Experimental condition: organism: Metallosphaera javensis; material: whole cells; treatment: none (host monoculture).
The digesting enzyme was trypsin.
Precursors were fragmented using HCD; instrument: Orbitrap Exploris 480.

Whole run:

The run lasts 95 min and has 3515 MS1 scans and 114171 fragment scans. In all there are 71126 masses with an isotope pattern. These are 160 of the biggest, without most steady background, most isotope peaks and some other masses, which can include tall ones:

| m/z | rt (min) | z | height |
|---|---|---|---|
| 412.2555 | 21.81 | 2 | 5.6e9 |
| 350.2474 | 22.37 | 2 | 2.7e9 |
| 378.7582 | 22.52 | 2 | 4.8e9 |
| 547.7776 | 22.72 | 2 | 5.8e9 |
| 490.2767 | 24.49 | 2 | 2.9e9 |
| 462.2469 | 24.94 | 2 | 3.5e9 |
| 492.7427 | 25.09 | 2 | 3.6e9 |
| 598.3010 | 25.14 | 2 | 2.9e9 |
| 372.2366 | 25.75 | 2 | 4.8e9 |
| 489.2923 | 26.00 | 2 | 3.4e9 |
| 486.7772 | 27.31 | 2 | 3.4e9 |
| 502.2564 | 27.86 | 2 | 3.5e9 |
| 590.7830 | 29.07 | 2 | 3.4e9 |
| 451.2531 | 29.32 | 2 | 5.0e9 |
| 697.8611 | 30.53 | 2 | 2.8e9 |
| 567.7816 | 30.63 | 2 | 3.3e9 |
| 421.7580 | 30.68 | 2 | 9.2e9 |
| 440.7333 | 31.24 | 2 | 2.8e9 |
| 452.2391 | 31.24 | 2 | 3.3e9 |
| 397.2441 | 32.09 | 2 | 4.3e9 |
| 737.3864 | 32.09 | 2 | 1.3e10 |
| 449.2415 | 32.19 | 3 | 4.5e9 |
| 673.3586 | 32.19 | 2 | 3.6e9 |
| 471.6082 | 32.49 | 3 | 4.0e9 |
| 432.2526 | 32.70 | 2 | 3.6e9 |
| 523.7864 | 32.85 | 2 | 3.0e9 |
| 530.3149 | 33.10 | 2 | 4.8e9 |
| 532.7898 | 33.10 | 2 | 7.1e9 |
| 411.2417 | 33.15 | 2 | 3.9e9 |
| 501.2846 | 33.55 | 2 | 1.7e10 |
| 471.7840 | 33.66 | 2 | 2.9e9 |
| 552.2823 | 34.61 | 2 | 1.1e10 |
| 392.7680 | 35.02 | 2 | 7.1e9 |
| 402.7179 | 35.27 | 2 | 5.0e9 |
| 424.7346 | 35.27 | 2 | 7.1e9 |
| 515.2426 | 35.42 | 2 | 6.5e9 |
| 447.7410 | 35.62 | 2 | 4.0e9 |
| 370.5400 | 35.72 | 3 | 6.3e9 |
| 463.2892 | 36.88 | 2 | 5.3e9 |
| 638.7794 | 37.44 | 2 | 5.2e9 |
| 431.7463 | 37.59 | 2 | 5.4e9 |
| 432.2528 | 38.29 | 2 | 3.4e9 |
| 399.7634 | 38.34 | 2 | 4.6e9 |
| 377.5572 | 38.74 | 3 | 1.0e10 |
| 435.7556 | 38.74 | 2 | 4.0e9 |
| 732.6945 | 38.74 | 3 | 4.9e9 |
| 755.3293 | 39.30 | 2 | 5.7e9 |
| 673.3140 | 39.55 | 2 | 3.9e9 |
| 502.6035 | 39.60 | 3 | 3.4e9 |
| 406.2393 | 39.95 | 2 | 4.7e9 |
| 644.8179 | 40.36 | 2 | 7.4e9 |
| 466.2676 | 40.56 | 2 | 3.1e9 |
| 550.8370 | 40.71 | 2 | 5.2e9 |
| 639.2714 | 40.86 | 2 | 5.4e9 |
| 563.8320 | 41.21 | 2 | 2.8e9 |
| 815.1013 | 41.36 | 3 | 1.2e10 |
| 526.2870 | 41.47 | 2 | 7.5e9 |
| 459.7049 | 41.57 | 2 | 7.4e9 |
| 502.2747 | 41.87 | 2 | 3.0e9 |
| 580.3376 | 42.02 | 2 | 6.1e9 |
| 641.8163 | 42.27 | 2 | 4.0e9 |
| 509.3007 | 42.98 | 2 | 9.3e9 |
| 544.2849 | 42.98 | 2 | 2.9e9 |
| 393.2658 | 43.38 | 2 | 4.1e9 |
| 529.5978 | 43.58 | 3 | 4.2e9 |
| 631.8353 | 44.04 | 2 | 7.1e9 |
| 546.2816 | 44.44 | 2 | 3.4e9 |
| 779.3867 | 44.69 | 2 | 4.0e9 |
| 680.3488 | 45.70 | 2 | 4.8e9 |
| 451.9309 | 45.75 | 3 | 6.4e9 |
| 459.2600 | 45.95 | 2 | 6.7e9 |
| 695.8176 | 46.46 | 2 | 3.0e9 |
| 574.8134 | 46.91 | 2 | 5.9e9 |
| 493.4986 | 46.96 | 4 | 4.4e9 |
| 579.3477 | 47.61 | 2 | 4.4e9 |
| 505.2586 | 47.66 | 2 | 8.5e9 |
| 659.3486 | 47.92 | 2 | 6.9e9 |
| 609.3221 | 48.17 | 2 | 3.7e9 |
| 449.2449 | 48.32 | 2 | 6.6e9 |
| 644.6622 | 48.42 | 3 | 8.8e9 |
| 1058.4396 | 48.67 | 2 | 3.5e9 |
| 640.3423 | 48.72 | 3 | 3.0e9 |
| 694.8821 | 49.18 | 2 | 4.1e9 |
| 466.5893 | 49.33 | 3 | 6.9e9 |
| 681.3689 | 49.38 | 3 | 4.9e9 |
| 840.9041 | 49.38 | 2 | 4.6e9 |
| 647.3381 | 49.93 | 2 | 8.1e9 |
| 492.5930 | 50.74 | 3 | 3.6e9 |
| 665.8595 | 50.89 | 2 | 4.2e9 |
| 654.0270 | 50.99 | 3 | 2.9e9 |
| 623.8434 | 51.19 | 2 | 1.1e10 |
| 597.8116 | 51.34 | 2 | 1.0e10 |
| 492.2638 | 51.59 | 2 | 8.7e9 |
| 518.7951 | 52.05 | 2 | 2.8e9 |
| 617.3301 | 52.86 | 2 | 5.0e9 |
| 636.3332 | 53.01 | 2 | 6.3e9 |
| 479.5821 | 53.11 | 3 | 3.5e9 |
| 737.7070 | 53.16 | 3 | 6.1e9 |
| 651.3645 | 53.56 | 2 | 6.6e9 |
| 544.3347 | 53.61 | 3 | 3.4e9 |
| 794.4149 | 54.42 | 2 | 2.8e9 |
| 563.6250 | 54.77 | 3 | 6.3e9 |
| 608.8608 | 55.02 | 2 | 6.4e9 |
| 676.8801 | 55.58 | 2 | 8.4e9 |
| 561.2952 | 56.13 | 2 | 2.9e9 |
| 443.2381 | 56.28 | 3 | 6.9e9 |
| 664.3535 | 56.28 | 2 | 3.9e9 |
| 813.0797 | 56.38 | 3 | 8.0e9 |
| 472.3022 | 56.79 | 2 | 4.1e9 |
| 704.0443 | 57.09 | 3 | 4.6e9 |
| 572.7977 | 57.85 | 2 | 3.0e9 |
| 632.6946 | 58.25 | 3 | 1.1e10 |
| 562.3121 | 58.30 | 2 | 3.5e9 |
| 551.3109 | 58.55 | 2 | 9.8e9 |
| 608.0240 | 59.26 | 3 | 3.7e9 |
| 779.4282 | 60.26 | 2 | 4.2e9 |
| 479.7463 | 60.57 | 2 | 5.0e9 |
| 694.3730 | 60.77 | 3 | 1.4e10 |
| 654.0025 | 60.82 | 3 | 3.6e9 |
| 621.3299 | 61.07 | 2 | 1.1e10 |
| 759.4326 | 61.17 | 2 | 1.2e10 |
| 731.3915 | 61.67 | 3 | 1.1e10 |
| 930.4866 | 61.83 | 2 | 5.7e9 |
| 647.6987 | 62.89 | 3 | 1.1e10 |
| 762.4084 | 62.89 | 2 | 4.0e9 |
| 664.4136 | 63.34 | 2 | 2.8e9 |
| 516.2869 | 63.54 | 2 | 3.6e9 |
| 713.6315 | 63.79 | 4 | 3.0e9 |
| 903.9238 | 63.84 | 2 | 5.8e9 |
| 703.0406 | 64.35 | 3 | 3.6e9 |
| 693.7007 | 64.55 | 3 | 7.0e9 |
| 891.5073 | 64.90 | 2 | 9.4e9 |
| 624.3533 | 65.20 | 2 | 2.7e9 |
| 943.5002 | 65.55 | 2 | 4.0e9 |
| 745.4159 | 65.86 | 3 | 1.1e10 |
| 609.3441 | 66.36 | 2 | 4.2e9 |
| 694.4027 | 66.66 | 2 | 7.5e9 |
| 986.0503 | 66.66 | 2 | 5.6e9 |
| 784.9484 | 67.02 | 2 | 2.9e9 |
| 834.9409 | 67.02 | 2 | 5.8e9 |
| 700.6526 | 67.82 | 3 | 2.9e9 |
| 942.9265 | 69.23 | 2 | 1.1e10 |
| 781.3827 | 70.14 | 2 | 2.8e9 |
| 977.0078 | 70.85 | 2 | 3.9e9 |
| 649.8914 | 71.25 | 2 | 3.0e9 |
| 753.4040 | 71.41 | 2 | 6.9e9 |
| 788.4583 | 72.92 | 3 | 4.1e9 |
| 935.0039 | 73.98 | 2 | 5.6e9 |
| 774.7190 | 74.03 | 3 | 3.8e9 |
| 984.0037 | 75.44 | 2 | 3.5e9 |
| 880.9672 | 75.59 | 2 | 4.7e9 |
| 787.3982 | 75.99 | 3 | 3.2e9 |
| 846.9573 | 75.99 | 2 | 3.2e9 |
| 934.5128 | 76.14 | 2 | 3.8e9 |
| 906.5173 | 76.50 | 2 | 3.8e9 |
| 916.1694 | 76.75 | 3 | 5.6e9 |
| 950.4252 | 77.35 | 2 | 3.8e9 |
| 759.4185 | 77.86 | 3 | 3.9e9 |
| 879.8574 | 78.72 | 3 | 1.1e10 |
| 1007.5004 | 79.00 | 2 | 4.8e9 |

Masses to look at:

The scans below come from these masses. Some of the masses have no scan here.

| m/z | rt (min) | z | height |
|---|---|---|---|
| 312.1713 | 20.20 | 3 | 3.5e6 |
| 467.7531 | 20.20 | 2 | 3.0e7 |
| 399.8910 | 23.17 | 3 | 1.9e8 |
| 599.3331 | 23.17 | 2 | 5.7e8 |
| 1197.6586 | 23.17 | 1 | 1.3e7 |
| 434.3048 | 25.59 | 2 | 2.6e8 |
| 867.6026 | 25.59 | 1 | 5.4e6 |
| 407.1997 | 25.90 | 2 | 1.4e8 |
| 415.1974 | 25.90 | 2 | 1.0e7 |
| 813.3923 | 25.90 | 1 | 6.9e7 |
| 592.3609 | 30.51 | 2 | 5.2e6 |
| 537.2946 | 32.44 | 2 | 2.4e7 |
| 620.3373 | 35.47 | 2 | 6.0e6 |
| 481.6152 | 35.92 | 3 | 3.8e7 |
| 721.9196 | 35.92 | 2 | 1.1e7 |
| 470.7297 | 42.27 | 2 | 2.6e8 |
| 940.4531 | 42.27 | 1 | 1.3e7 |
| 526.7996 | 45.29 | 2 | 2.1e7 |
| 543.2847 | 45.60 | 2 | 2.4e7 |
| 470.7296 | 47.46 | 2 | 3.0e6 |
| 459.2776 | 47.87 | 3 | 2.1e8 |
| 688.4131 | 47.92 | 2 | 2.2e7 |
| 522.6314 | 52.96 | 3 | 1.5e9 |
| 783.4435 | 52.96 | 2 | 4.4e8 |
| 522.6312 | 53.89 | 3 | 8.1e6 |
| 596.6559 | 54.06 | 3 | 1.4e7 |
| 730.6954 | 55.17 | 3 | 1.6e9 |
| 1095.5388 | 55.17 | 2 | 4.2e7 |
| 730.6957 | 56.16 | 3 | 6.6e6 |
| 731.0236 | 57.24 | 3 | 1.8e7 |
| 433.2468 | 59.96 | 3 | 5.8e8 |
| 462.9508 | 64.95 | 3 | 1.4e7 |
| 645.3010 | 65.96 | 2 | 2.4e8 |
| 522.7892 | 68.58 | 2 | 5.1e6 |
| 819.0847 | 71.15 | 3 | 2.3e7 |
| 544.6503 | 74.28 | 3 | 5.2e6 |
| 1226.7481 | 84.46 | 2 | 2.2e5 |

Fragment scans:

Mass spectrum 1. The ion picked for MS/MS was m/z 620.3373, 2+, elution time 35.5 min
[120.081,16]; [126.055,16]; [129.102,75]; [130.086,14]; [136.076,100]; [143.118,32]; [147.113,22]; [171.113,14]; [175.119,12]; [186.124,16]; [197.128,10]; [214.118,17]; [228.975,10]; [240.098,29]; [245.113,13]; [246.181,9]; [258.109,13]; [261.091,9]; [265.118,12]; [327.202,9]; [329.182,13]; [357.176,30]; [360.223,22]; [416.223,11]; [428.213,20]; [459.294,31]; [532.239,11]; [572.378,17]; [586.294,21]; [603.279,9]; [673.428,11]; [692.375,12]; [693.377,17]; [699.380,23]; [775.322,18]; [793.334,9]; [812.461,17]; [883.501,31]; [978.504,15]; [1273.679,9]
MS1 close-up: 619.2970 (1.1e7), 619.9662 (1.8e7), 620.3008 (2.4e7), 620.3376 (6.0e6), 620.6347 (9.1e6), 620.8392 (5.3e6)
ID: (ac)-TNVAIIGTGHSK
Certainty: 99%
Peak labels:
m/z 129.102: y1-H2O
m/z 130.086: y1-NH3
m/z 147.113: y1
m/z 240.098: b2-H2O
m/z 258.109: b2
m/z 329.182: a3
m/z 357.176: b3
m/z 428.213: b4
m/z 586.294: y6
m/z 699.380: y7
m/z 812.461: b8
m/z 883.501: y9

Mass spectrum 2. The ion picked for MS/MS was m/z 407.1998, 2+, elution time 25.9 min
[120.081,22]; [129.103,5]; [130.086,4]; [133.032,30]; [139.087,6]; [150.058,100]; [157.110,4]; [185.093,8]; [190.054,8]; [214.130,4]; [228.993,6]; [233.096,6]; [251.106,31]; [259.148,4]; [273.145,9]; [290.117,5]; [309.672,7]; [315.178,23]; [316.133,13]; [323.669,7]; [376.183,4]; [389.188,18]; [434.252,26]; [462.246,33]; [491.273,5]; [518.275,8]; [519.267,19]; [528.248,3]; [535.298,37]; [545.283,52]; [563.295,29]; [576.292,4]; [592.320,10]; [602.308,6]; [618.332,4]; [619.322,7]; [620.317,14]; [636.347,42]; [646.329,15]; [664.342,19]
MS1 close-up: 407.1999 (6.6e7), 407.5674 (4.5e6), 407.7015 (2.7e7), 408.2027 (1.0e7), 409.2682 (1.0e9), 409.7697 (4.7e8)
ID: RGTFTTM
Certainty: 99%
Peak labels:
m/z 120.081: imm. F
m/z 150.058: y1
m/z 214.130: b2
m/z 233.096: y2-H2O
m/z 251.106: y2
m/z 273.145: b5-H2O++
m/z 315.178: b3
m/z 323.669: b6-H2O++
m/z 434.252: a4
m/z 462.246: b4
m/z 535.298: a5
m/z 545.283: b5-H2O
m/z 563.295: b5
m/z 636.347: a6
m/z 646.329: b6-H2O
m/z 664.342: b6

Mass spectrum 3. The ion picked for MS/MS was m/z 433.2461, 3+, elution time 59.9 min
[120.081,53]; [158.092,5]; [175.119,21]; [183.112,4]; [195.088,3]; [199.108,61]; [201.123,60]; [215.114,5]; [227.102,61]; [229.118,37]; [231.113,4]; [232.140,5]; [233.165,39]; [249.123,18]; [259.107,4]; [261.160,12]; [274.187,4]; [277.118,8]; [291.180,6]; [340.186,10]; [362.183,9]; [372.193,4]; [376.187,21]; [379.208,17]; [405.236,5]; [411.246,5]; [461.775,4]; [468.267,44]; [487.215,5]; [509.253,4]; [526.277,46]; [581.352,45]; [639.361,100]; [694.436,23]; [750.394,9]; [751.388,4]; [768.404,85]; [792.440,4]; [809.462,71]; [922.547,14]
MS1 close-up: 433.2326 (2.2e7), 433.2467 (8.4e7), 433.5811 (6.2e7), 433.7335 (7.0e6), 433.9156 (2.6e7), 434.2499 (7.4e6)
ID: VEFIDILGHVR
Certainty: 99%
Peak labels:
m/z 120.081: imm. F
m/z 158.092: y1-NH3
m/z 175.119: y1
m/z 195.088: GH internal
m/z 201.123: a2
m/z 229.118: b2
m/z 233.165: FI-CO internal
m/z 249.123: EF-CO internal
m/z 259.107: EF-H2O internal
m/z 261.160: FI internal
m/z 274.187: y2
m/z 277.118: EF internal
m/z 291.180: y5++
m/z 376.187: b3
m/z 405.236: y7++
m/z 411.246: y3
m/z 461.775: y8++
m/z 468.267: y4
m/z 581.352: y5
m/z 694.436: y6
m/z 792.440: y7-NH3
m/z 809.462: y7
m/z 922.547: y8

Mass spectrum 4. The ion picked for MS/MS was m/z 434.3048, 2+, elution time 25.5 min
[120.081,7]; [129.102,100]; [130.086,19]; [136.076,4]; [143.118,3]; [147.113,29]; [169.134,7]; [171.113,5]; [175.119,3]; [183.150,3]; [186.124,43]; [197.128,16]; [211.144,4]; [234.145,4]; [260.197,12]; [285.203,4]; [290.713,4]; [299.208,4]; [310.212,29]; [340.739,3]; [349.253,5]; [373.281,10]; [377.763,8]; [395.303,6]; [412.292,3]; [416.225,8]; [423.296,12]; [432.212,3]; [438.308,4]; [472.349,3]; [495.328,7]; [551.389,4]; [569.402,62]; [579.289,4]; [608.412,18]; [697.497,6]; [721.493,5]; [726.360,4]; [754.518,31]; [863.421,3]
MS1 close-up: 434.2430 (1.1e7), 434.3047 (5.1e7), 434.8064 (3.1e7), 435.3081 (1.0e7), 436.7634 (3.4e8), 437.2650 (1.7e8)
ID: LGKPVLLK
Certainty: 99%
Peak labels:
m/z 129.102: y1-H2O
m/z 130.086: y1-NH3
m/z 143.118: a2
m/z 147.113: y1
m/z 169.134: PV-CO internal
m/z 171.113: b2
m/z 186.124: GK internal
m/z 197.128: PV internal
m/z 260.197: y2
m/z 285.203: y5++
m/z 299.208: b3
m/z 310.212: PVL internal
m/z 340.739: y6-NH3++
m/z 349.253: y6++
m/z 373.281: y3
m/z 377.763: y7++
m/z 423.296: PVLL internal
m/z 472.349: y4
m/z 495.328: b5
m/z 569.402: y5
m/z 608.412: b6
m/z 697.497: y6
m/z 721.493: b7
m/z 754.518: y7
Likely interfering peptide: KPLVHFYPGSR [z=3] - y1 175.119, y4 416.225, b4 438.308, y5 579.289, y6 726.360, y7 863.421

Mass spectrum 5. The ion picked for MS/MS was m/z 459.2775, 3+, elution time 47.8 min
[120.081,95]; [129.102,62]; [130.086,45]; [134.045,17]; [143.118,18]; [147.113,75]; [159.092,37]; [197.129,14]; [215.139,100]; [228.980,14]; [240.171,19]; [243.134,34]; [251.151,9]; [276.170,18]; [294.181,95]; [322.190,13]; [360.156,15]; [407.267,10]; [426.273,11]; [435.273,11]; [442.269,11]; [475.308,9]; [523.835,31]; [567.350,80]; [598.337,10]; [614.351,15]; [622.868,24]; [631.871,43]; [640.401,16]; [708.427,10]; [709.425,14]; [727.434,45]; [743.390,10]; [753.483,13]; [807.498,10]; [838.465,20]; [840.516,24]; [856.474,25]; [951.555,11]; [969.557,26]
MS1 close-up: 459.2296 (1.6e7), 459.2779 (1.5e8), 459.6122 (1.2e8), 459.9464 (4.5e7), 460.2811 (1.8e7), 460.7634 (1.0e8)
ID: LESPK(me)VTSLIFK
Certainty: 90%
Peak labels:
m/z 120.081: imm. F
m/z 129.102: y1-H2O
m/z 130.086: y1-NH3
m/z 147.113: y1
m/z 215.139: a2
m/z 240.171: PK(me) internal
m/z 243.134: b2
m/z 276.170: y2-H2O
m/z 294.181: y2
m/z 407.267: y3
m/z 426.273: SPK(me)V internal
m/z 475.308: y8++
m/z 523.835: y9++
m/z 567.350: y10++
m/z 622.868: y11-H2O++
m/z 631.871: y11++
m/z 640.401: PK(me)VTSL internal
m/z 708.427: y6
m/z 807.498: y7
m/z 838.465: b8-H2O
m/z 856.474: b8
m/z 951.555: b9-H2O
m/z 969.557: b9

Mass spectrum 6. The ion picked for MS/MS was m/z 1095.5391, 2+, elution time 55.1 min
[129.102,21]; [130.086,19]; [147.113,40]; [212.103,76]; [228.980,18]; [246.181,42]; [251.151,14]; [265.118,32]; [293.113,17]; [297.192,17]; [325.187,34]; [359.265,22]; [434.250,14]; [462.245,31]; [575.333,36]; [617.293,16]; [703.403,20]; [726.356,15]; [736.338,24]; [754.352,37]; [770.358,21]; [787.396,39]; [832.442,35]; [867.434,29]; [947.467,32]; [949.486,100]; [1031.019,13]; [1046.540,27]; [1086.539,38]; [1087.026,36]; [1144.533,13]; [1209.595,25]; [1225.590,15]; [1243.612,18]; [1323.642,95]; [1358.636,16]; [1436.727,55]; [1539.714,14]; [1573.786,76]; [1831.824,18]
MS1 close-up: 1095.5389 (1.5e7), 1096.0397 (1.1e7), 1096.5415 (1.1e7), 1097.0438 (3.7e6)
ID: EYPNIHINYVDEGATDIVK
Certainty: 99%
Peak labels:
m/z 129.102: y1-H2O
m/z 130.086: y1-NH3
m/z 147.113: y1
m/z 212.103: PN internal
m/z 246.181: y2
m/z 251.151: IH internal
m/z 265.118: a2
m/z 293.113: b2
m/z 325.187: PNI internal
m/z 359.265: y3
m/z 462.245: PNIH internal
m/z 575.333: PNIHI internal
m/z 617.293: b5
m/z 703.403: y7
m/z 726.356: a6
m/z 736.338: b6-H2O
m/z 754.352: b6
m/z 787.396: y14++
m/z 832.442: y8
m/z 867.434: b7
m/z 947.467: y9
m/z 949.486: y17++
m/z 1031.019: y18++
m/z 1046.540: y10
m/z 1086.539: parent-H2O++
m/z 1087.026: parent-NH3++
m/z 1144.533: b9
m/z 1209.595: y11
m/z 1225.590: b10-H2O
m/z 1243.612: b10
m/z 1323.642: y12
m/z 1358.636: b11
m/z 1436.727: y13
m/z 1573.786: y14
m/z 1831.824: b16

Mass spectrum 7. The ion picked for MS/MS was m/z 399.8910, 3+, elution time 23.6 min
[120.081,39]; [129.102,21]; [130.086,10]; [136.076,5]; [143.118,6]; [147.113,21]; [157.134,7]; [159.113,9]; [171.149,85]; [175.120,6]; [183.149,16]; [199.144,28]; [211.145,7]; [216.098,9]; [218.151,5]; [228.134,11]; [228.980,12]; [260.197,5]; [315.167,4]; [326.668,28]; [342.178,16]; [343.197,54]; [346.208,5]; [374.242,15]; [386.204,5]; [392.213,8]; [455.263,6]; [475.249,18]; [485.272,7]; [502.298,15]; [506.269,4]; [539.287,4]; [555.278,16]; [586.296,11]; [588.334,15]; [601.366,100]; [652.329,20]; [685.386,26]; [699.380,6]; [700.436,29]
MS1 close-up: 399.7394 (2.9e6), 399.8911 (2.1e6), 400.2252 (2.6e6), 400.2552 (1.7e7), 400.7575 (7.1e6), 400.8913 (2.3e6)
Against scan 1, the neutral mass is about 42.01 Da lighter. The peaks in common include that scan's y1, y6 and y7. Moved by the same mass: scan 1's b2 to 216.098, b3 to 315.167, b4 to 386.204.
ID: TNVAIIGTGHSK
Certainty: 90%
Peak labels:
m/z 129.102: y1-H2O
m/z 130.086: y1-NH3
m/z 147.113: y1
m/z 216.098: b2
m/z 315.167: b3
m/z 386.204: b4
m/z 586.296: y6
m/z 699.380: y7

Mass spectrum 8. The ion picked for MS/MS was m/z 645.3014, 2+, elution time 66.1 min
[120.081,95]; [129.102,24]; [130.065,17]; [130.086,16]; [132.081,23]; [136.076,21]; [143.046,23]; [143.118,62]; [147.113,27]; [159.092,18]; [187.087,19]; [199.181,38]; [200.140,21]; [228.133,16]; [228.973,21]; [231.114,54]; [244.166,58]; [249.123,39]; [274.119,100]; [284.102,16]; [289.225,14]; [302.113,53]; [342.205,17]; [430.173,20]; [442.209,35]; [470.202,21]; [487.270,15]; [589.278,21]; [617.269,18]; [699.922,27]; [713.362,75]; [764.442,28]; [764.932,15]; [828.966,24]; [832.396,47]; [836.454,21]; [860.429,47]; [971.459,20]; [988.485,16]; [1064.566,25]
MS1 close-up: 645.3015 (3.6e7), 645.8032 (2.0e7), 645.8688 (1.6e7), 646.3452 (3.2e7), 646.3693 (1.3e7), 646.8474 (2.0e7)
ID: DWQFPEGWPK
Certainty: 99%
Peak labels:
m/z 120.081: imm. F
m/z 129.102: y1-H2O
m/z 130.086: y1-NH3
m/z 147.113: y1
m/z 159.092: imm. W
m/z 244.166: y2
m/z 274.119: a2
m/z 284.102: b2-H2O
m/z 302.113: b2
m/z 430.173: b3
m/z 470.202: PEGW internal
m/z 487.270: y4
m/z 713.362: y6
m/z 860.429: y7
m/z 971.459: y8-NH3
m/z 988.485: y8

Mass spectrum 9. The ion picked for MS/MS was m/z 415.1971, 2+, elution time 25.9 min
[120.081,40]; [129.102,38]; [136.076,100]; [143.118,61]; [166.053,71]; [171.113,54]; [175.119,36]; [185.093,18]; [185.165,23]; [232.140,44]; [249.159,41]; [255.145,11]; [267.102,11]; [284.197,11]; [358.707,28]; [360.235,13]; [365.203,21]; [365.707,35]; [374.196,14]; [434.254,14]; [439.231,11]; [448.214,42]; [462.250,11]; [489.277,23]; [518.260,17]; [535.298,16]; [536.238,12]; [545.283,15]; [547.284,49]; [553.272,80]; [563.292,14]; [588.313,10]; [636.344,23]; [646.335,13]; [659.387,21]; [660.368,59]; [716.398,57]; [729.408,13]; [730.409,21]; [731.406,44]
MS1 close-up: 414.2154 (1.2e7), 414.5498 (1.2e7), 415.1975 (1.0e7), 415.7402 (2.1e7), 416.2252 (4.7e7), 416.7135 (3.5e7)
Relative to scan 2, the neutral mass is about 15.99 Da heavier. Shared peaks include that scan's b4 and b5. Shifted by that mass: that scan's y1 to 166.053, y2 to 267.102.
ID: RGTFTTM(ox)
Certainty: 90%
Peak labels:
m/z 120.081: imm. F
m/z 166.053: y1
m/z 267.102: y2
m/z 434.254: a4
m/z 462.250: b4
m/z 535.298: a5
m/z 545.283: b5-H2O
m/z 563.292: b5
m/z 646.335: b6-H2O

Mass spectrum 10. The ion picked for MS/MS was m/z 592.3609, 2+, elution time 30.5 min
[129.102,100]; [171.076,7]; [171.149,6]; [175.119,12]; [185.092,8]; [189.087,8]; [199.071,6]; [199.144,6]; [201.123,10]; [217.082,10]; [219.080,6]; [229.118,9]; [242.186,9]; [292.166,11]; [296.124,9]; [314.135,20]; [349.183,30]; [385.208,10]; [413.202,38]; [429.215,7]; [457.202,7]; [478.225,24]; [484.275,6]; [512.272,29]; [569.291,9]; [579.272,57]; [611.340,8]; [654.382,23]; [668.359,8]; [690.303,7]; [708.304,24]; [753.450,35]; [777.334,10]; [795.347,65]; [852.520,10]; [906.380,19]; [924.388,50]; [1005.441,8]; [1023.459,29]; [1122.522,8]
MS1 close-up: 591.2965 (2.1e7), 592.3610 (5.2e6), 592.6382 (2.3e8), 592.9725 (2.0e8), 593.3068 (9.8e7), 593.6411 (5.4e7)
ID: unknown
Several fragments fit a peptide of similar m/z: LKPSEVVVESETESSR [z=3] - y1 175.119, b2 242.186, y3 349.183, y4 478.225, y5 579.272, b6 654.382, b7 753.450, y7 795.347, b8 852.520, y8 924.388, y9 1023.459, y10 1122.522

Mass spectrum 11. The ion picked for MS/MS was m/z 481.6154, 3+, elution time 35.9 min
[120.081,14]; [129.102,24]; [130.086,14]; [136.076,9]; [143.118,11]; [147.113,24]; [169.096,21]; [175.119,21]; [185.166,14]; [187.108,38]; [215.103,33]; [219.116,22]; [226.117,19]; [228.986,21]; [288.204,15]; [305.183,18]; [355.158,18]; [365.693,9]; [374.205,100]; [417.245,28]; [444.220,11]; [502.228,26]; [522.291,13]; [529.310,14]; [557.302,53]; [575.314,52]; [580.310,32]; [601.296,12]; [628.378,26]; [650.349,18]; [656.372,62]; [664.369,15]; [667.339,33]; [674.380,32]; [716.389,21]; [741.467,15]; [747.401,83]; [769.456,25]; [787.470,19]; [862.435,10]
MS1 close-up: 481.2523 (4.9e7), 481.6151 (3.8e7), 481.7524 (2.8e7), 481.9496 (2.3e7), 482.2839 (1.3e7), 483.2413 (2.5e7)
ID: REGTLVLVGNVTGK
Certainty: 99%
Peak labels:
m/z 129.102: y1-H2O
m/z 130.086: y1-NH3
m/z 147.113: y1
m/z 187.108: y2-NH3
m/z 305.183: y3
m/z 444.220: b4
m/z 529.310: a5
m/z 557.302: b5
m/z 575.314: y6
m/z 628.378: a6
m/z 656.372: b6
m/z 674.380: y7
m/z 769.456: b7
m/z 787.470: y8
Likely interfering peptide: VDPQEFVK [z=2] - b2 215.103, y4 522.291, y5 650.349, y6 747.401, y7 862.435

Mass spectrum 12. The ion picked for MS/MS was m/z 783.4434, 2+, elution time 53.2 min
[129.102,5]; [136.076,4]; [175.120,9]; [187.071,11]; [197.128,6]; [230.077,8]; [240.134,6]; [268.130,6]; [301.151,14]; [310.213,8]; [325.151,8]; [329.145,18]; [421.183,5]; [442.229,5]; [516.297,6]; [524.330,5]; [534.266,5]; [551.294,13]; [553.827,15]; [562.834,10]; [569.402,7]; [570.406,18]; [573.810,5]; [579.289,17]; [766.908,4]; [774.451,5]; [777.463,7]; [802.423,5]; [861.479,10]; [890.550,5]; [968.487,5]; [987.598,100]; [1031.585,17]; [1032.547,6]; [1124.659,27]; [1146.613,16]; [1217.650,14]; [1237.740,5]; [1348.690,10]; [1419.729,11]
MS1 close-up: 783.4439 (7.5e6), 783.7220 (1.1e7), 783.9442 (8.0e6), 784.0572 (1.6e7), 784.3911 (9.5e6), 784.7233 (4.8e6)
ID: GGDVIHPIYIVVAGR
Certainty: 99%
Peak labels:
m/z 136.076: imm. Y
m/z 175.120: y1
m/z 230.077: b3
m/z 301.151: a4
m/z 329.145: b4
m/z 442.229: b5
m/z 551.294: a6
m/z 562.834: y10++
m/z 579.289: b6
m/z 777.463: y7
m/z 890.550: y8
m/z 987.598: y9
m/z 1124.659: y10
m/z 1237.740: y11

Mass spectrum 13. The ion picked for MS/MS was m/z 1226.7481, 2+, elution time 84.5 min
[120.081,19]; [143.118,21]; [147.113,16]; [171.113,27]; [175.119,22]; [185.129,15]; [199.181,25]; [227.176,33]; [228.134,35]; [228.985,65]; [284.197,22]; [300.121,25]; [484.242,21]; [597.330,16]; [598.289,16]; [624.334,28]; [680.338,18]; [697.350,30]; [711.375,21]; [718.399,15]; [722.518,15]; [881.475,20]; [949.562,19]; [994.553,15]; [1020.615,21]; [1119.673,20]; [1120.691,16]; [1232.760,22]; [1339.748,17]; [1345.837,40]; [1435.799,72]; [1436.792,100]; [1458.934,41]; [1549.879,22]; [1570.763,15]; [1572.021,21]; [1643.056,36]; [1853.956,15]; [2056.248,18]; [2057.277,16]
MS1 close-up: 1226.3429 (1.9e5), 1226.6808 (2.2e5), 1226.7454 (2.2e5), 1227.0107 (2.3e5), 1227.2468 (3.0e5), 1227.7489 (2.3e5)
ID: VAINPSDIAIIIIVALVLFVGSSK
Certainty: 99%
Peak labels:
m/z 120.081: imm. F
m/z 143.118: a2
m/z 147.113: y1
m/z 171.113: b2
m/z 185.129: AI internal
m/z 199.181: II-CO internal
m/z 227.176: II internal
m/z 228.134: IN internal
m/z 284.197: b3
m/z 300.121: PSD internal
m/z 484.242: PSDIA internal
m/z 597.330: PSDIAI internal
m/z 624.334: y6
m/z 680.338: b7-NH3
m/z 697.350: b7
m/z 881.475: b9
m/z 949.562: y9
m/z 994.553: b10
m/z 1020.615: y10
m/z 1119.673: y11
m/z 1232.760: y12
m/z 1345.837: y13
m/z 1458.934: y14
m/z 1572.021: y15
m/z 1643.056: y16
m/z 2057.277: b20-H2O

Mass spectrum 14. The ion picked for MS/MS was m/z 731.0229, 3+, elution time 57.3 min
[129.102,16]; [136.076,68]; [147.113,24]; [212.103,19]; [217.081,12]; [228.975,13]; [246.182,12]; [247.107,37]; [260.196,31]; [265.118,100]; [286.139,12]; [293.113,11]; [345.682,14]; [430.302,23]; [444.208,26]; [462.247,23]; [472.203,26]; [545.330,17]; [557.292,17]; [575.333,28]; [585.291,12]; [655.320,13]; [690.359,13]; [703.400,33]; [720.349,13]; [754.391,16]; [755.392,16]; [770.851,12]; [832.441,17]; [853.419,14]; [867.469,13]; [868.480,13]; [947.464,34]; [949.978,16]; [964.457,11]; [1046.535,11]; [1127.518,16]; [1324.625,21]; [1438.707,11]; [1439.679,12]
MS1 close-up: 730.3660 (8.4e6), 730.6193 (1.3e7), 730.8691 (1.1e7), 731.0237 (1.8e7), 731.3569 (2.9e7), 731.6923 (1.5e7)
Against scan 6, the neutral mass is about 0.98 Da heavier. Recurring here: scan 6's b2, y1, y2, y7, y8, y9 and y10. Shifted by that mass, divided by the ion's charge: scan 6's y12 to 1324.625, y17++ to 949.978.
ID: EYPNIHIN(deam)YVDEGATDIVK
Certainty: 85%
Other contenders: EYPN(deam)IHINYVDEGATDIVK (15%)
Peak labels, taking the likeliest candidate:
m/z 129.102: y1-H2O
m/z 136.076: imm. Y
m/z 147.113: y1
m/z 212.103: PN internal
m/z 217.081: TD internal
m/z 246.182: y2
m/z 265.118: a2
m/z 293.113: b2
m/z 462.247: PNIH internal
m/z 575.333: y5
m/z 690.359: PNIHIN(deam) internal
m/z 703.400: y7
m/z 832.441: y8
m/z 947.464: y9
m/z 949.978: y17++
m/z 964.457: b8-H2O
m/z 1046.535: y10
m/z 1127.518: b9-H2O
m/z 1324.625: y12

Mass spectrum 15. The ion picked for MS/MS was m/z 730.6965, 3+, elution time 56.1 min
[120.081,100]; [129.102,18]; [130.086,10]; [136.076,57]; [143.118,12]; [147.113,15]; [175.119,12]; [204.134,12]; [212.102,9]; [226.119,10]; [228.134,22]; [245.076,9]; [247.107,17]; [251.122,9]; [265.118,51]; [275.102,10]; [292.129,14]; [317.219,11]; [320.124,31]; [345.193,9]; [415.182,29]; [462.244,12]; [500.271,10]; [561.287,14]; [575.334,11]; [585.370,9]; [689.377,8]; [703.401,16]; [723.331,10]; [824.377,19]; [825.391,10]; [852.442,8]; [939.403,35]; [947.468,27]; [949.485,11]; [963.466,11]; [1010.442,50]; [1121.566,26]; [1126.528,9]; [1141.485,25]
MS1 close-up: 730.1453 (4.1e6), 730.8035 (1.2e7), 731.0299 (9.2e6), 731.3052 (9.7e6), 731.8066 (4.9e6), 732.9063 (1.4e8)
Same neutral mass as scan 6, in a different charge state. Recurring here: that scan's y1, y7, y9 and y17++.
ID: EYPNIHINYVDEGATDIVK
Certainty: 90%
Peak labels:
m/z 129.102: y1-H2O
m/z 130.086: y1-NH3
m/z 136.076: imm. Y
m/z 147.113: y1
m/z 265.118: a2
m/z 275.102: b2-H2O
m/z 462.244: PNIH internal
m/z 575.334: y5
m/z 689.377: PNIHIN internal
m/z 703.401: y7
m/z 947.468: y9
m/z 949.485: y17++
m/z 963.466: b8-H2O
m/z 1126.528: b9-H2O

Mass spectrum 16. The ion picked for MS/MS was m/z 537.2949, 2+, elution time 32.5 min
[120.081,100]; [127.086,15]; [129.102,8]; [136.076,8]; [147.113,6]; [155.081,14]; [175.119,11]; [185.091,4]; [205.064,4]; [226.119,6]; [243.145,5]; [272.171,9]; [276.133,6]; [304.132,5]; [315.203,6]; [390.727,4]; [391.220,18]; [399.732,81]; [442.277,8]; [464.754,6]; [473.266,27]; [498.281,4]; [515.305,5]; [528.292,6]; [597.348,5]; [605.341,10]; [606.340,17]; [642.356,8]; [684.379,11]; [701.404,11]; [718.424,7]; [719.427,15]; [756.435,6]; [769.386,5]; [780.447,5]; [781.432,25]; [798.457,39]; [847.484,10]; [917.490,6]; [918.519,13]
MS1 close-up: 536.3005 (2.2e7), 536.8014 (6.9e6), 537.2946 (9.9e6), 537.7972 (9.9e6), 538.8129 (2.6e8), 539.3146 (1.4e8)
ID: GAFPSVSRPR
Certainty: 99%
Peak labels:
m/z 120.081: imm. F
m/z 175.119: y1
m/z 185.091: PS internal
m/z 272.171: y2
m/z 276.133: b3
m/z 390.727: y7-H2O++
m/z 391.220: y7-NH3++
m/z 399.732: y7++
m/z 464.754: y8-NH3++
m/z 473.266: y8++
m/z 498.281: y4-NH3
m/z 515.305: y4
m/z 528.292: parent-H2O++
m/z 597.348: y5-NH3
m/z 684.379: y6-NH3
m/z 701.404: y6
m/z 780.447: y7-H2O
m/z 781.432: y7-NH3
m/z 798.457: y7

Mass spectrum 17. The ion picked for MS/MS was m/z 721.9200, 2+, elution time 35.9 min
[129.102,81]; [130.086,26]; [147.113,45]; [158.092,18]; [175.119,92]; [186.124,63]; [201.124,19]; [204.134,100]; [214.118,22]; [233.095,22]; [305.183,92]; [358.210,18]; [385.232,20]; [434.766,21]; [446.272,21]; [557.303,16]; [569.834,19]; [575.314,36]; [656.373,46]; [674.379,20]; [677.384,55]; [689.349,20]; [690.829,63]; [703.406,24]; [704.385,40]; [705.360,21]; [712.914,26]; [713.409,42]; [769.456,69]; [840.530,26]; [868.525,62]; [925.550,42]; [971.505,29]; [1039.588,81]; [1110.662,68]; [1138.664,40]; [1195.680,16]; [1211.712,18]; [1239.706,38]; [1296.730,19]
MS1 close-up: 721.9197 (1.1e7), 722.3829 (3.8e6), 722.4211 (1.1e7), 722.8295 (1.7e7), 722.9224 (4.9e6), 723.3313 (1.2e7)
The same neutral mass as scan 11, at another charge and at about the same time. Shared peaks include scan 11's b5, b6, b7, y1, y3, y6 and y7.
ID: REGTLVLVGNVTGK
Certainty: 99%
Peak labels:
m/z 129.102: y1-H2O
m/z 130.086: y1-NH3
m/z 147.113: y1
m/z 186.124: y2-H2O
m/z 201.124: VT internal
m/z 204.134: y2
m/z 214.118: NV internal
m/z 305.183: y3
m/z 385.232: b7++
m/z 434.766: b8++
m/z 557.303: b5
m/z 569.834: b11++
m/z 575.314: y6
m/z 656.373: b6
m/z 674.379: y7
m/z 712.914: parent-H2O++
m/z 713.409: parent-NH3++
m/z 769.456: b7
m/z 840.530: a8
m/z 868.525: b8
m/z 925.550: b9
m/z 1039.588: b10
m/z 1110.662: a11
m/z 1138.664: b11
m/z 1211.712: a12
m/z 1239.706: b12
m/z 1296.730: b13

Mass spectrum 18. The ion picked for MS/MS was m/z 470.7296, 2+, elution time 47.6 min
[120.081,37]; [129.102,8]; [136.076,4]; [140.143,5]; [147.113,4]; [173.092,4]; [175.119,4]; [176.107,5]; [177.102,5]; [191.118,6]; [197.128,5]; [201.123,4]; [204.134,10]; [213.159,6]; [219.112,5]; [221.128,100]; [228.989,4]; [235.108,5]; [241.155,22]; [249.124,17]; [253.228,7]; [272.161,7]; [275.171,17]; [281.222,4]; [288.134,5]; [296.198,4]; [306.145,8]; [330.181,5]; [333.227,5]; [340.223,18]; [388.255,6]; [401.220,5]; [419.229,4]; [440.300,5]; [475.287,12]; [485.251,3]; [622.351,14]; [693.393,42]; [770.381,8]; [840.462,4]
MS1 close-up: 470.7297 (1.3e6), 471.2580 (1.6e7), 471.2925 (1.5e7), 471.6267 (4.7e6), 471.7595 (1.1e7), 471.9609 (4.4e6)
ID: no confident match
Several fragments fit a peptide of similar m/z: TFAFSLAGK [z=2] - y1 147.113, y2 204.134, b2 249.124, y3 275.171, y4 388.255, y5 475.287, y6 622.351, y7 693.393, y8 840.462

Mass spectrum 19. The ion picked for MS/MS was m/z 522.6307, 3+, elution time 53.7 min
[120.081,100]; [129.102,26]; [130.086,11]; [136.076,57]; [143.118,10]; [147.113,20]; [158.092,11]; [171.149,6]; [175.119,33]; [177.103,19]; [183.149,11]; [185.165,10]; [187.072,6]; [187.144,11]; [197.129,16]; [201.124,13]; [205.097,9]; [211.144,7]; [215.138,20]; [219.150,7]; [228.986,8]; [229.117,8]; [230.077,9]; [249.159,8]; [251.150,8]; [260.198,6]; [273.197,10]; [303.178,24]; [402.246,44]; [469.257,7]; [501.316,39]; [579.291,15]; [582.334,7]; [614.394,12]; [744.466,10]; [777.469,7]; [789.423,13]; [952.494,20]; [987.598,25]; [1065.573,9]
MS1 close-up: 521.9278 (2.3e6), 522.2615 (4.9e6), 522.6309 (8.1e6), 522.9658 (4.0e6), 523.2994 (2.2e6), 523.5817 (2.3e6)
Same neutral mass as scan 12, in a different charge state and at about the same time. The peaks in common include scan 12's b3, b6, y1, y7 and y9.
ID: GGDVIHPIYIVVAGR
Certainty: 99%
Peak labels:
m/z 136.076: imm. Y
m/z 158.092: y1-NH3
m/z 175.119: y1
m/z 183.149: PI-CO internal
m/z 211.144: PI internal
m/z 230.077: b3
m/z 251.150: IH internal
m/z 303.178: y3
m/z 402.246: y4
m/z 501.316: y5
m/z 579.291: b6
m/z 614.394: y6
m/z 777.469: y7
m/z 789.423: b8
m/z 952.494: b9
m/z 987.598: y9
m/z 1065.573: b10

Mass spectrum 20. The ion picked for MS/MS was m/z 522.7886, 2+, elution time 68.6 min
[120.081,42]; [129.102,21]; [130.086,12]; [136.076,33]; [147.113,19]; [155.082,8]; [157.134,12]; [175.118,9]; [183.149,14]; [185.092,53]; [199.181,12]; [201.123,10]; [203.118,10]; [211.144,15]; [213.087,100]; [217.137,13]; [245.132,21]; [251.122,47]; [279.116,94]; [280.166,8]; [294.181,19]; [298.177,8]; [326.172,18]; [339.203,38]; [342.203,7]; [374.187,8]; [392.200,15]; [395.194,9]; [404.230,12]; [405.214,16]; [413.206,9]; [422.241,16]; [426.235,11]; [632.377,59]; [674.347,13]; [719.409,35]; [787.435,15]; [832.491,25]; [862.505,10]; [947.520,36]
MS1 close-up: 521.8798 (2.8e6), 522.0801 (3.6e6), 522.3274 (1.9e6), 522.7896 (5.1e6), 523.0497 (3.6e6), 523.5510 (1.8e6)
ID: PDLSPLQFK
Certainty: 99%
Peak labels:
m/z 120.081: imm. F
m/z 129.102: y1-H2O
m/z 130.086: y1-NH3
m/z 147.113: y1
m/z 183.149: PL-CO internal
m/z 185.092: a2
m/z 201.123: LS internal
m/z 211.144: PL internal
m/z 213.087: b2
m/z 294.181: y2
m/z 298.177: a3
m/z 326.172: b3
m/z 339.203: PLQ internal
m/z 395.194: b4-H2O
m/z 404.230: y3-H2O
m/z 405.214: y3-NH3
m/z 413.206: b4
m/z 422.241: y3
m/z 426.235: SPLQ internal
m/z 632.377: y5
m/z 719.409: y6
m/z 832.491: y7
m/z 947.520: y8

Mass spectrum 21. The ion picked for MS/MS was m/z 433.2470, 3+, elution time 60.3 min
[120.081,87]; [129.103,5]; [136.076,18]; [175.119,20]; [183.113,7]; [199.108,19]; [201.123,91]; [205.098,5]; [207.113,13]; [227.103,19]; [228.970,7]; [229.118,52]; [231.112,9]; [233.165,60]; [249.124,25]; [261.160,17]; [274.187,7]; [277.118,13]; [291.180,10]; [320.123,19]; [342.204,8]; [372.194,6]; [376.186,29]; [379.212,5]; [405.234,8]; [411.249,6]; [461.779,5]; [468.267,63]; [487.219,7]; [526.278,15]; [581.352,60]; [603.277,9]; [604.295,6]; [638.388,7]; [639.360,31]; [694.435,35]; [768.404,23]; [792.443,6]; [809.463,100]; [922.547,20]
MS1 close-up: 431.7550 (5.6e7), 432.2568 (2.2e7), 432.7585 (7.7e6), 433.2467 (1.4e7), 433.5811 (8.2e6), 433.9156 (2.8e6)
The same precursor as scan 3 and at about the same time. Recurring here: scan 3's y4, y5, y5++, y6, y7, y7++, y8 and y8++.
ID: VEFIDILGHVR
Certainty: 99%
Peak labels:
m/z 120.081: imm. F
m/z 175.119: y1
m/z 201.123: a2
m/z 229.118: b2
m/z 233.165: FI-CO internal
m/z 249.124: EF-CO internal
m/z 261.160: FI internal
m/z 274.187: y2
m/z 277.118: EF internal
m/z 291.180: y5++
m/z 342.204: IDI internal
m/z 376.186: b3
m/z 405.234: y7++
m/z 411.249: y3
m/z 461.779: y8++
m/z 468.267: y4
m/z 581.352: y5
m/z 604.295: b5
m/z 694.435: y6
m/z 792.443: y7-NH3
m/z 809.463: y7
m/z 922.547: y8

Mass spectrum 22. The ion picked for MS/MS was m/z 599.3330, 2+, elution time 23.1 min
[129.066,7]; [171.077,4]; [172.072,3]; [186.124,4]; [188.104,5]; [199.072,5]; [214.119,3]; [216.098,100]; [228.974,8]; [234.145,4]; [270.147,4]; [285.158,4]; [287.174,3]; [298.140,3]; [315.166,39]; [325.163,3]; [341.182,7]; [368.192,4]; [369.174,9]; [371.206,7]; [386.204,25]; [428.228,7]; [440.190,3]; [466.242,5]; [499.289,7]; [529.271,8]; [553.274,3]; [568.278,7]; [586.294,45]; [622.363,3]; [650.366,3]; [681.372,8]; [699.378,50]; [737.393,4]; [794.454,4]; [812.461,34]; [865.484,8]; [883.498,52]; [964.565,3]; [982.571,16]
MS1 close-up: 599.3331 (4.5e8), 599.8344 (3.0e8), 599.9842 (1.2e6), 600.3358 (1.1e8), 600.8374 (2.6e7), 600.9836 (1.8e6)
The same neutral mass as scan 7, at another charge and at about the same time. The peaks in common include scan 7's b2, b3, b4, y6 and y7.
ID: TNVAIIGTGHSK
Certainty: 99%
Peak labels:
m/z 186.124: NV-CO internal
m/z 188.104: a2
m/z 199.072: b2-NH3
m/z 214.119: NV internal
m/z 216.098: b2
m/z 234.145: y2
m/z 285.158: NVA internal
m/z 287.174: a3
m/z 298.140: b3-NH3
m/z 315.166: b3
m/z 341.182: y7-H2O++
m/z 368.192: b4-H2O
m/z 369.174: b4-NH3
m/z 371.206: y3
m/z 386.204: b4
m/z 428.228: y4
m/z 499.289: b5
m/z 529.271: y5
m/z 568.278: y6-H2O
m/z 586.294: y6
m/z 681.372: y7-H2O
m/z 699.378: y7
m/z 794.454: y8-H2O
m/z 812.461: y8
m/z 865.484: y9-H2O
m/z 883.498: y9
m/z 964.565: y10-H2O
m/z 982.571: y10

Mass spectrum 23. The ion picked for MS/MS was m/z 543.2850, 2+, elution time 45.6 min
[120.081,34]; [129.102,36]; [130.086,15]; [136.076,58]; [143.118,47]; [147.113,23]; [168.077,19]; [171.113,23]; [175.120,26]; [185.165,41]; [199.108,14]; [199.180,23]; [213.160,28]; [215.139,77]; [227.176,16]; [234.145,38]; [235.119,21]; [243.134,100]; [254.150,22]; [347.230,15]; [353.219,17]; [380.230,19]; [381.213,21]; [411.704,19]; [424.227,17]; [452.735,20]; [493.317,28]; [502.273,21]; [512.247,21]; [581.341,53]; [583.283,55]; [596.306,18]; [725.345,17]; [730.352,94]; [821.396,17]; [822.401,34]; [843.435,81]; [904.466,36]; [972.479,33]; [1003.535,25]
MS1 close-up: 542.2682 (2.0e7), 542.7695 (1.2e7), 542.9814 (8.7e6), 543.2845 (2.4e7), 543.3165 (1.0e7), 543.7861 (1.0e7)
ID: no peptide assigned

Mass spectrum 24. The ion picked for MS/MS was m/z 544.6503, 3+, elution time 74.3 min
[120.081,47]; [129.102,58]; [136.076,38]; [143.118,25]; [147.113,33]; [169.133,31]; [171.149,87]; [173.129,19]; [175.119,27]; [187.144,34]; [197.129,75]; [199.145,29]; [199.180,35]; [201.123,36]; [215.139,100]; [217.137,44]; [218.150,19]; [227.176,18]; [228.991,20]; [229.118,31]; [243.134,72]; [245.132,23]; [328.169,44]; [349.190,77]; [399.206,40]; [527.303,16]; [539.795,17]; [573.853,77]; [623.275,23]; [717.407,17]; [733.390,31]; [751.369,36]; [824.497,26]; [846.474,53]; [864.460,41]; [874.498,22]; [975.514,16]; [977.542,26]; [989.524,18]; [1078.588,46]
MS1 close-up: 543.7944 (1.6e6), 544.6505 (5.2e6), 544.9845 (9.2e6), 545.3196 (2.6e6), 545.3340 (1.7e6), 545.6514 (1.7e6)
ID: VVELITLLKDEFGR
Certainty: 99%
Peak labels:
m/z 120.081: imm. F
m/z 171.149: a2
m/z 175.119: y1
m/z 199.145: b2
m/z 539.795: y9++
m/z 623.275: y5
m/z 717.407: y12++
m/z 751.369: y6
m/z 864.460: y7
m/z 977.542: y8
m/z 1078.588: y9

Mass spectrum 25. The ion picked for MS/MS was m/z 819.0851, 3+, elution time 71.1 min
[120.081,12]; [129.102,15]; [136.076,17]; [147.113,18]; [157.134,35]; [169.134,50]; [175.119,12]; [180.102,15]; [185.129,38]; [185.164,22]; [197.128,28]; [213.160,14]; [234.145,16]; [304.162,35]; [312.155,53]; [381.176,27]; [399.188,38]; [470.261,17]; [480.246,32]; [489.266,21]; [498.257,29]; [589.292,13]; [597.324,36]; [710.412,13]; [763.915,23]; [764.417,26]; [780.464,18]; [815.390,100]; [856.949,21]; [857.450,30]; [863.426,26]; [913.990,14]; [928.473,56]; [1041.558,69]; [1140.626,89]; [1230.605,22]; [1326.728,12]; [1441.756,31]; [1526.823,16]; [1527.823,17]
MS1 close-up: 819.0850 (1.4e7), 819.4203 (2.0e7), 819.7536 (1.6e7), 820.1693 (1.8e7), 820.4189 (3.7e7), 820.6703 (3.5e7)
ID: IAESNDLGEPFFLK(me)YLDSPASK
Certainty: 25%
Other contenders: IAESNDLGEPFFLKYLD(me)SPASK (15%); something else (60%)
Peak labels, taking the likeliest candidate:
m/z 120.081: imm. F
m/z 129.102: y1-H2O
m/z 136.076: imm. Y
m/z 147.113: y1
m/z 157.134: a2
m/z 185.129: b2
m/z 234.145: y2
m/z 489.266: y5
m/z 763.915: y13++
m/z 764.417: y13++ iso1
m/z 856.949: y15++
m/z 857.450: y15++ iso1
m/z 1526.823: y13
m/z 1527.823: y13 iso1

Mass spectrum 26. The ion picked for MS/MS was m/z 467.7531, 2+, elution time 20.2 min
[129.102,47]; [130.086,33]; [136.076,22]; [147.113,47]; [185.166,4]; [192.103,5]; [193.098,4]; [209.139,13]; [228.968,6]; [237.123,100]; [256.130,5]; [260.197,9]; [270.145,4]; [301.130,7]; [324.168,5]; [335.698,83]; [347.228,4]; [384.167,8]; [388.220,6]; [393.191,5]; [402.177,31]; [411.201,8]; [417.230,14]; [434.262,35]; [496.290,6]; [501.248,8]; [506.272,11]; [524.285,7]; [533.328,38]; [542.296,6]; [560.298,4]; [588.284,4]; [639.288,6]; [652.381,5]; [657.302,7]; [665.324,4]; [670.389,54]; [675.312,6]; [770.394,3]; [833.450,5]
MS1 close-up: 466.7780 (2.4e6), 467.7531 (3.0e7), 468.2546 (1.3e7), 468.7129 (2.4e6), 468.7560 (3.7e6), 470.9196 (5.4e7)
ID: TYHVSSLK
Certainty: 99%
Peak labels:
m/z 129.102: y1-H2O
m/z 130.086: y1-NH3
m/z 136.076: imm. Y
m/z 147.113: y1
m/z 237.123: a2
m/z 260.197: y2
m/z 301.130: YH internal
m/z 324.168: HVS internal
m/z 335.698: y6++
m/z 347.228: y3
m/z 384.167: b3-H2O
m/z 402.177: b3
m/z 411.201: HVSS internal
m/z 417.230: y7++
m/z 434.262: y4
m/z 501.248: b4
m/z 533.328: y5
m/z 588.284: b5
m/z 652.381: y6-H2O
m/z 657.302: b6-H2O
m/z 670.389: y6
m/z 675.312: b6
m/z 770.394: b7-H2O
m/z 833.450: y7

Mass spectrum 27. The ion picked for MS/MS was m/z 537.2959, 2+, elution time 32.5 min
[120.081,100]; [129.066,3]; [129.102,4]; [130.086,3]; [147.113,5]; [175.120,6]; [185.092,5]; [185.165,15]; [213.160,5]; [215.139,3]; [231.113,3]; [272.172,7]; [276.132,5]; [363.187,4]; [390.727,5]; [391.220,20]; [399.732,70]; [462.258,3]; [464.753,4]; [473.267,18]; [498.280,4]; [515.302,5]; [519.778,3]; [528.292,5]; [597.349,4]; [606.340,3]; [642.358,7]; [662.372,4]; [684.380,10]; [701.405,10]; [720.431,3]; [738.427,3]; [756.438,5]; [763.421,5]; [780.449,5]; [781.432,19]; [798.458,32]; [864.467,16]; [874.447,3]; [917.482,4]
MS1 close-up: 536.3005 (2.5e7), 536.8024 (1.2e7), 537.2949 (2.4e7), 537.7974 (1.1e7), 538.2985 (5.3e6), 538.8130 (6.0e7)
The same precursor as scan 16 and at about the same time. Recurring here: scan 16's b3, y1, y2, y4, y6, y7, y7++ and y8++.
ID: GAFPSVSRPR
Certainty: 99%
Peak labels:
m/z 120.081: imm. F
m/z 129.066: b2
m/z 175.120: y1
m/z 185.092: PS internal
m/z 272.172: y2
m/z 276.132: b3
m/z 390.727: y7-H2O++
m/z 391.220: y7-NH3++
m/z 399.732: y7++
m/z 464.753: y8-NH3++
m/z 473.267: y8++
m/z 498.280: y4-NH3
m/z 515.302: y4
m/z 528.292: parent-H2O++
m/z 597.349: y5-NH3
m/z 684.380: y6-NH3
m/z 701.405: y6
m/z 780.449: y7-H2O
m/z 781.432: y7-NH3
m/z 798.458: y7

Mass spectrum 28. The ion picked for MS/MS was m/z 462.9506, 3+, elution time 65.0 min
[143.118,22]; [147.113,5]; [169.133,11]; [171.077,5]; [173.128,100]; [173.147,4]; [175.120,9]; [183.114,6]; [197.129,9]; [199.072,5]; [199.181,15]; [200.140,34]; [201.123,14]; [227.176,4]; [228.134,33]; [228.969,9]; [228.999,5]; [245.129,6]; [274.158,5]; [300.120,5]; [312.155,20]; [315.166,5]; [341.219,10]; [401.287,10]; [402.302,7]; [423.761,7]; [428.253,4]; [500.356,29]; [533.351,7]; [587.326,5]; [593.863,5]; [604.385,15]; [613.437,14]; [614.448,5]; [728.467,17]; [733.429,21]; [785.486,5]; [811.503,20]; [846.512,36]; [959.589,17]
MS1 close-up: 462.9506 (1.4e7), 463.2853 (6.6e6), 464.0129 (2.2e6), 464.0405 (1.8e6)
ID: SLNLILEAMK(me)LK
Certainty: 80%
Other contenders: SLNLILEAMKLK(me) (10%); something else (10%)
Peak labels, taking the likeliest candidate:
m/z 147.113: y1
m/z 173.128: a2
m/z 183.114: b2-H2O
m/z 199.181: LI-CO internal
m/z 200.140: LN-CO internal
m/z 201.123: b2
m/z 227.176: LI internal
m/z 228.134: LN internal
m/z 274.158: MK(me) internal
m/z 315.166: b3
m/z 341.219: LNL internal
m/z 402.302: y3
m/z 423.761: y7++
m/z 428.253: b4
m/z 533.351: y4
m/z 593.863: y10++
m/z 604.385: y5
m/z 733.429: y6
m/z 846.512: y7
m/z 959.589: y8

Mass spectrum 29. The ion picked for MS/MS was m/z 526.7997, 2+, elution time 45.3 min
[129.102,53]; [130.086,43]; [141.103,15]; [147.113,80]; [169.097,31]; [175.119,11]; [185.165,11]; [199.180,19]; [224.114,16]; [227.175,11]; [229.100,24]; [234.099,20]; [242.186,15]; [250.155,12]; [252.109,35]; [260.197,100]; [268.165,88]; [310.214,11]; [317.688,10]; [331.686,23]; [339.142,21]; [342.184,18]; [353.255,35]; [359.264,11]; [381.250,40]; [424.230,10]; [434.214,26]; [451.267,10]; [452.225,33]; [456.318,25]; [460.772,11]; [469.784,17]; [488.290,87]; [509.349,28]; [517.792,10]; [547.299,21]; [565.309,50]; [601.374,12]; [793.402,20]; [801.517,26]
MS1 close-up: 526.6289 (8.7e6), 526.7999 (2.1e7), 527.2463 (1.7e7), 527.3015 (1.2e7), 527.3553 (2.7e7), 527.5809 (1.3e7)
ID: GGHSLIPMLK
Certainty: 99%
Peak labels:
m/z 129.102: y1-H2O
m/z 130.086: y1-NH3
m/z 147.113: y1
m/z 199.180: LI-CO internal
m/z 224.114: a3
m/z 227.175: LI internal
m/z 229.100: PM internal
m/z 234.099: b3-H2O
m/z 242.186: y2-H2O
m/z 252.109: b3
m/z 260.197: y2
m/z 331.686: b7++
m/z 339.142: b4
m/z 342.184: IPM internal
m/z 424.230: a5
m/z 434.214: b5-H2O
m/z 451.267: HSLI internal
m/z 452.225: b5
m/z 460.772: y8-H2O++
m/z 488.290: y4
m/z 517.792: parent-H2O++
m/z 547.299: b6-H2O
m/z 565.309: b6
m/z 601.374: y5
m/z 793.402: b8

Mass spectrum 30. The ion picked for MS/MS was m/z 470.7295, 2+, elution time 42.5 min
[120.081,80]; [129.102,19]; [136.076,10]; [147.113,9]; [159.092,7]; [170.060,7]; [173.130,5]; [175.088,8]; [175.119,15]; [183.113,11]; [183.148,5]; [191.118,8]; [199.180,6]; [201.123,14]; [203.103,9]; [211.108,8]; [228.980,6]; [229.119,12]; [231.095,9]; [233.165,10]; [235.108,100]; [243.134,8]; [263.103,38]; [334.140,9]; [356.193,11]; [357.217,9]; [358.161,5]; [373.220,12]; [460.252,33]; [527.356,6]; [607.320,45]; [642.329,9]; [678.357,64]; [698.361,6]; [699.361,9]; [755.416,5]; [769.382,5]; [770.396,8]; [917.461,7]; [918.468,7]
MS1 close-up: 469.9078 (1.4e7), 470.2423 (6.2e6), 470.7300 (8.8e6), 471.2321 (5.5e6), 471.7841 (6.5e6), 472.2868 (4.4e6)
ID: DFAFSPTR
Certainty: 90%
Peak labels:
m/z 120.081: imm. F
m/z 175.119: y1
m/z 235.108: a2
m/z 263.103: b2
m/z 334.140: b3
m/z 356.193: y3-NH3
m/z 373.220: y3
m/z 460.252: y4
m/z 607.320: y5
m/z 678.357: y6

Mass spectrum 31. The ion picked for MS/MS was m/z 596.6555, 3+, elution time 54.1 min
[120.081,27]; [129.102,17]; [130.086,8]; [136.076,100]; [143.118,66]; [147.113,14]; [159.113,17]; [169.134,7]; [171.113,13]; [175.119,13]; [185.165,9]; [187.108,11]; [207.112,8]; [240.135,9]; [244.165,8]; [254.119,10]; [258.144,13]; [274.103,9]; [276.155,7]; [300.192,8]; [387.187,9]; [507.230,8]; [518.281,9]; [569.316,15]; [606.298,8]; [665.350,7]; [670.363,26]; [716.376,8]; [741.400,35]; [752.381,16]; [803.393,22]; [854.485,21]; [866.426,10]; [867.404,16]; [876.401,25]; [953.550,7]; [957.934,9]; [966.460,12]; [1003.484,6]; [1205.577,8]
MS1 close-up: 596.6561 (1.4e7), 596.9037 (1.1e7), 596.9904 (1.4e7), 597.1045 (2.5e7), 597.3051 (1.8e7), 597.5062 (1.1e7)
ID: GISVLLTTHYLDEAQK
Certainty: 90%
Peak labels:
m/z 129.102: y1-H2O
m/z 130.086: y1-NH3
m/z 136.076: imm. Y
m/z 143.118: a2
m/z 147.113: y1
m/z 171.113: b2
m/z 240.135: b3-H2O
m/z 258.144: b3
m/z 300.192: ISV internal
m/z 716.376: y12++
m/z 866.426: y7
m/z 1003.484: y8
m/z 1205.577: y10

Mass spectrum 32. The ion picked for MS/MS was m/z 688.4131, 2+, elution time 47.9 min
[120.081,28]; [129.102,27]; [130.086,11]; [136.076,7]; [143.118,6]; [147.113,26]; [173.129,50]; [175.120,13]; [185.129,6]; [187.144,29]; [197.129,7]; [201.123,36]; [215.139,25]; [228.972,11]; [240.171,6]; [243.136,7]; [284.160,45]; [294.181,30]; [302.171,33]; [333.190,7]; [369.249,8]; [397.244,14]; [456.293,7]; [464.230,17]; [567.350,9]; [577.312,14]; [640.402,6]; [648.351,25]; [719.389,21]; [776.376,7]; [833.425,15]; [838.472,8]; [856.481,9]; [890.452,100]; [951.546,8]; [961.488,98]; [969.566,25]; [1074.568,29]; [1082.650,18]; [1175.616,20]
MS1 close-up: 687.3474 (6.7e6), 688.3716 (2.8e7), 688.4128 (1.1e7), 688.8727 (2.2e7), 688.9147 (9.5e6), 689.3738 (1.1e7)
ID: LESPK(me)VTSLIFK
Certainty: 35%
Other contenders: something else (65%)
Peak labels:
m/z 120.081: imm. F
m/z 129.102: y1-H2O
m/z 130.086: y1-NH3
m/z 147.113: y1
m/z 215.139: a2
m/z 243.136: b2
m/z 294.181: y2
m/z 302.171: a3
m/z 567.350: y10++
m/z 640.402: PK(me)VTSL internal
m/z 838.472: b8-H2O
m/z 856.481: b8
m/z 951.546: b9-H2O
m/z 969.566: b9
m/z 1082.650: b10

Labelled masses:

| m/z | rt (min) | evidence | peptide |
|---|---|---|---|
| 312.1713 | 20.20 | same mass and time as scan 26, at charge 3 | TYHVSSLK |
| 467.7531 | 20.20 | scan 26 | TYHVSSLK |
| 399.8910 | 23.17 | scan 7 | TNVAIIGTGHSK |
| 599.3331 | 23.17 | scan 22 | TNVAIIGTGHSK |
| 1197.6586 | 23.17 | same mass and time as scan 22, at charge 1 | TNVAIIGTGHSK |
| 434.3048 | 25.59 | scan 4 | LGKPVLLK |
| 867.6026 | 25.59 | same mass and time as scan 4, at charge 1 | LGKPVLLK |
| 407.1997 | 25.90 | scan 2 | RGTFTTM |
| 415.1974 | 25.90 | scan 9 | RGTFTTM(ox) |
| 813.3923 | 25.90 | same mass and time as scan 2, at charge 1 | RGTFTTM |
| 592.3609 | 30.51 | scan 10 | unknown |
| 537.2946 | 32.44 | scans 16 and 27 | GAFPSVSRPR |
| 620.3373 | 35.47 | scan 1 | (ac)-TNVAIIGTGHSK |
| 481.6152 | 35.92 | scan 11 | REGTLVLVGNVTGK |
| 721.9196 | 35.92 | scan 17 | REGTLVLVGNVTGK |
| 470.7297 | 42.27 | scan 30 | DFAFSPTR |
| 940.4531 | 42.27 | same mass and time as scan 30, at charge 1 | DFAFSPTR |
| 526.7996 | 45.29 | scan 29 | GGHSLIPMLK |
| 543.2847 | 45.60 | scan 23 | unknown |
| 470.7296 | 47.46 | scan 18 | unknown |
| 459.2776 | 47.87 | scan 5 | LESPK(me)VTSLIFK |
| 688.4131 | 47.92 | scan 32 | LESPK(me)VTSLIFK (only a guess) |
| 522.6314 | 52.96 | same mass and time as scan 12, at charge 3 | GGDVIHPIYIVVAGR |
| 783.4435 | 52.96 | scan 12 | GGDVIHPIYIVVAGR |
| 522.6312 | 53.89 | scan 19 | GGDVIHPIYIVVAGR |
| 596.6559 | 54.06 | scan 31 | GISVLLTTHYLDEAQK |
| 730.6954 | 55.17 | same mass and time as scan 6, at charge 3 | EYPNIHINYVDEGATDIVK |
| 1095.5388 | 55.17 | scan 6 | EYPNIHINYVDEGATDIVK |
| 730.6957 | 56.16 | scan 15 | EYPNIHINYVDEGATDIVK |
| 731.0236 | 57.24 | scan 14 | EYPNIHIN(deam)YVDEGATDIVK (site uncertain) |
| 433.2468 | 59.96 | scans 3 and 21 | VEFIDILGHVR |
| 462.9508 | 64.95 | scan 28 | SLNLILEAMK(me)LK (site uncertain) |
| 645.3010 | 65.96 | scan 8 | DWQFPEGWPK |
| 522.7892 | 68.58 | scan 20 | PDLSPLQFK |
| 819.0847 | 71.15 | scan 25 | IAESNDLGEPFFLK(me)YLDSPASK (only a guess) |
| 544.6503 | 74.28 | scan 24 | VVELITLLKDEFGR |
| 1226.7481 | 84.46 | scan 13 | VAINPSDIAIIIIVALVLFVGSSK |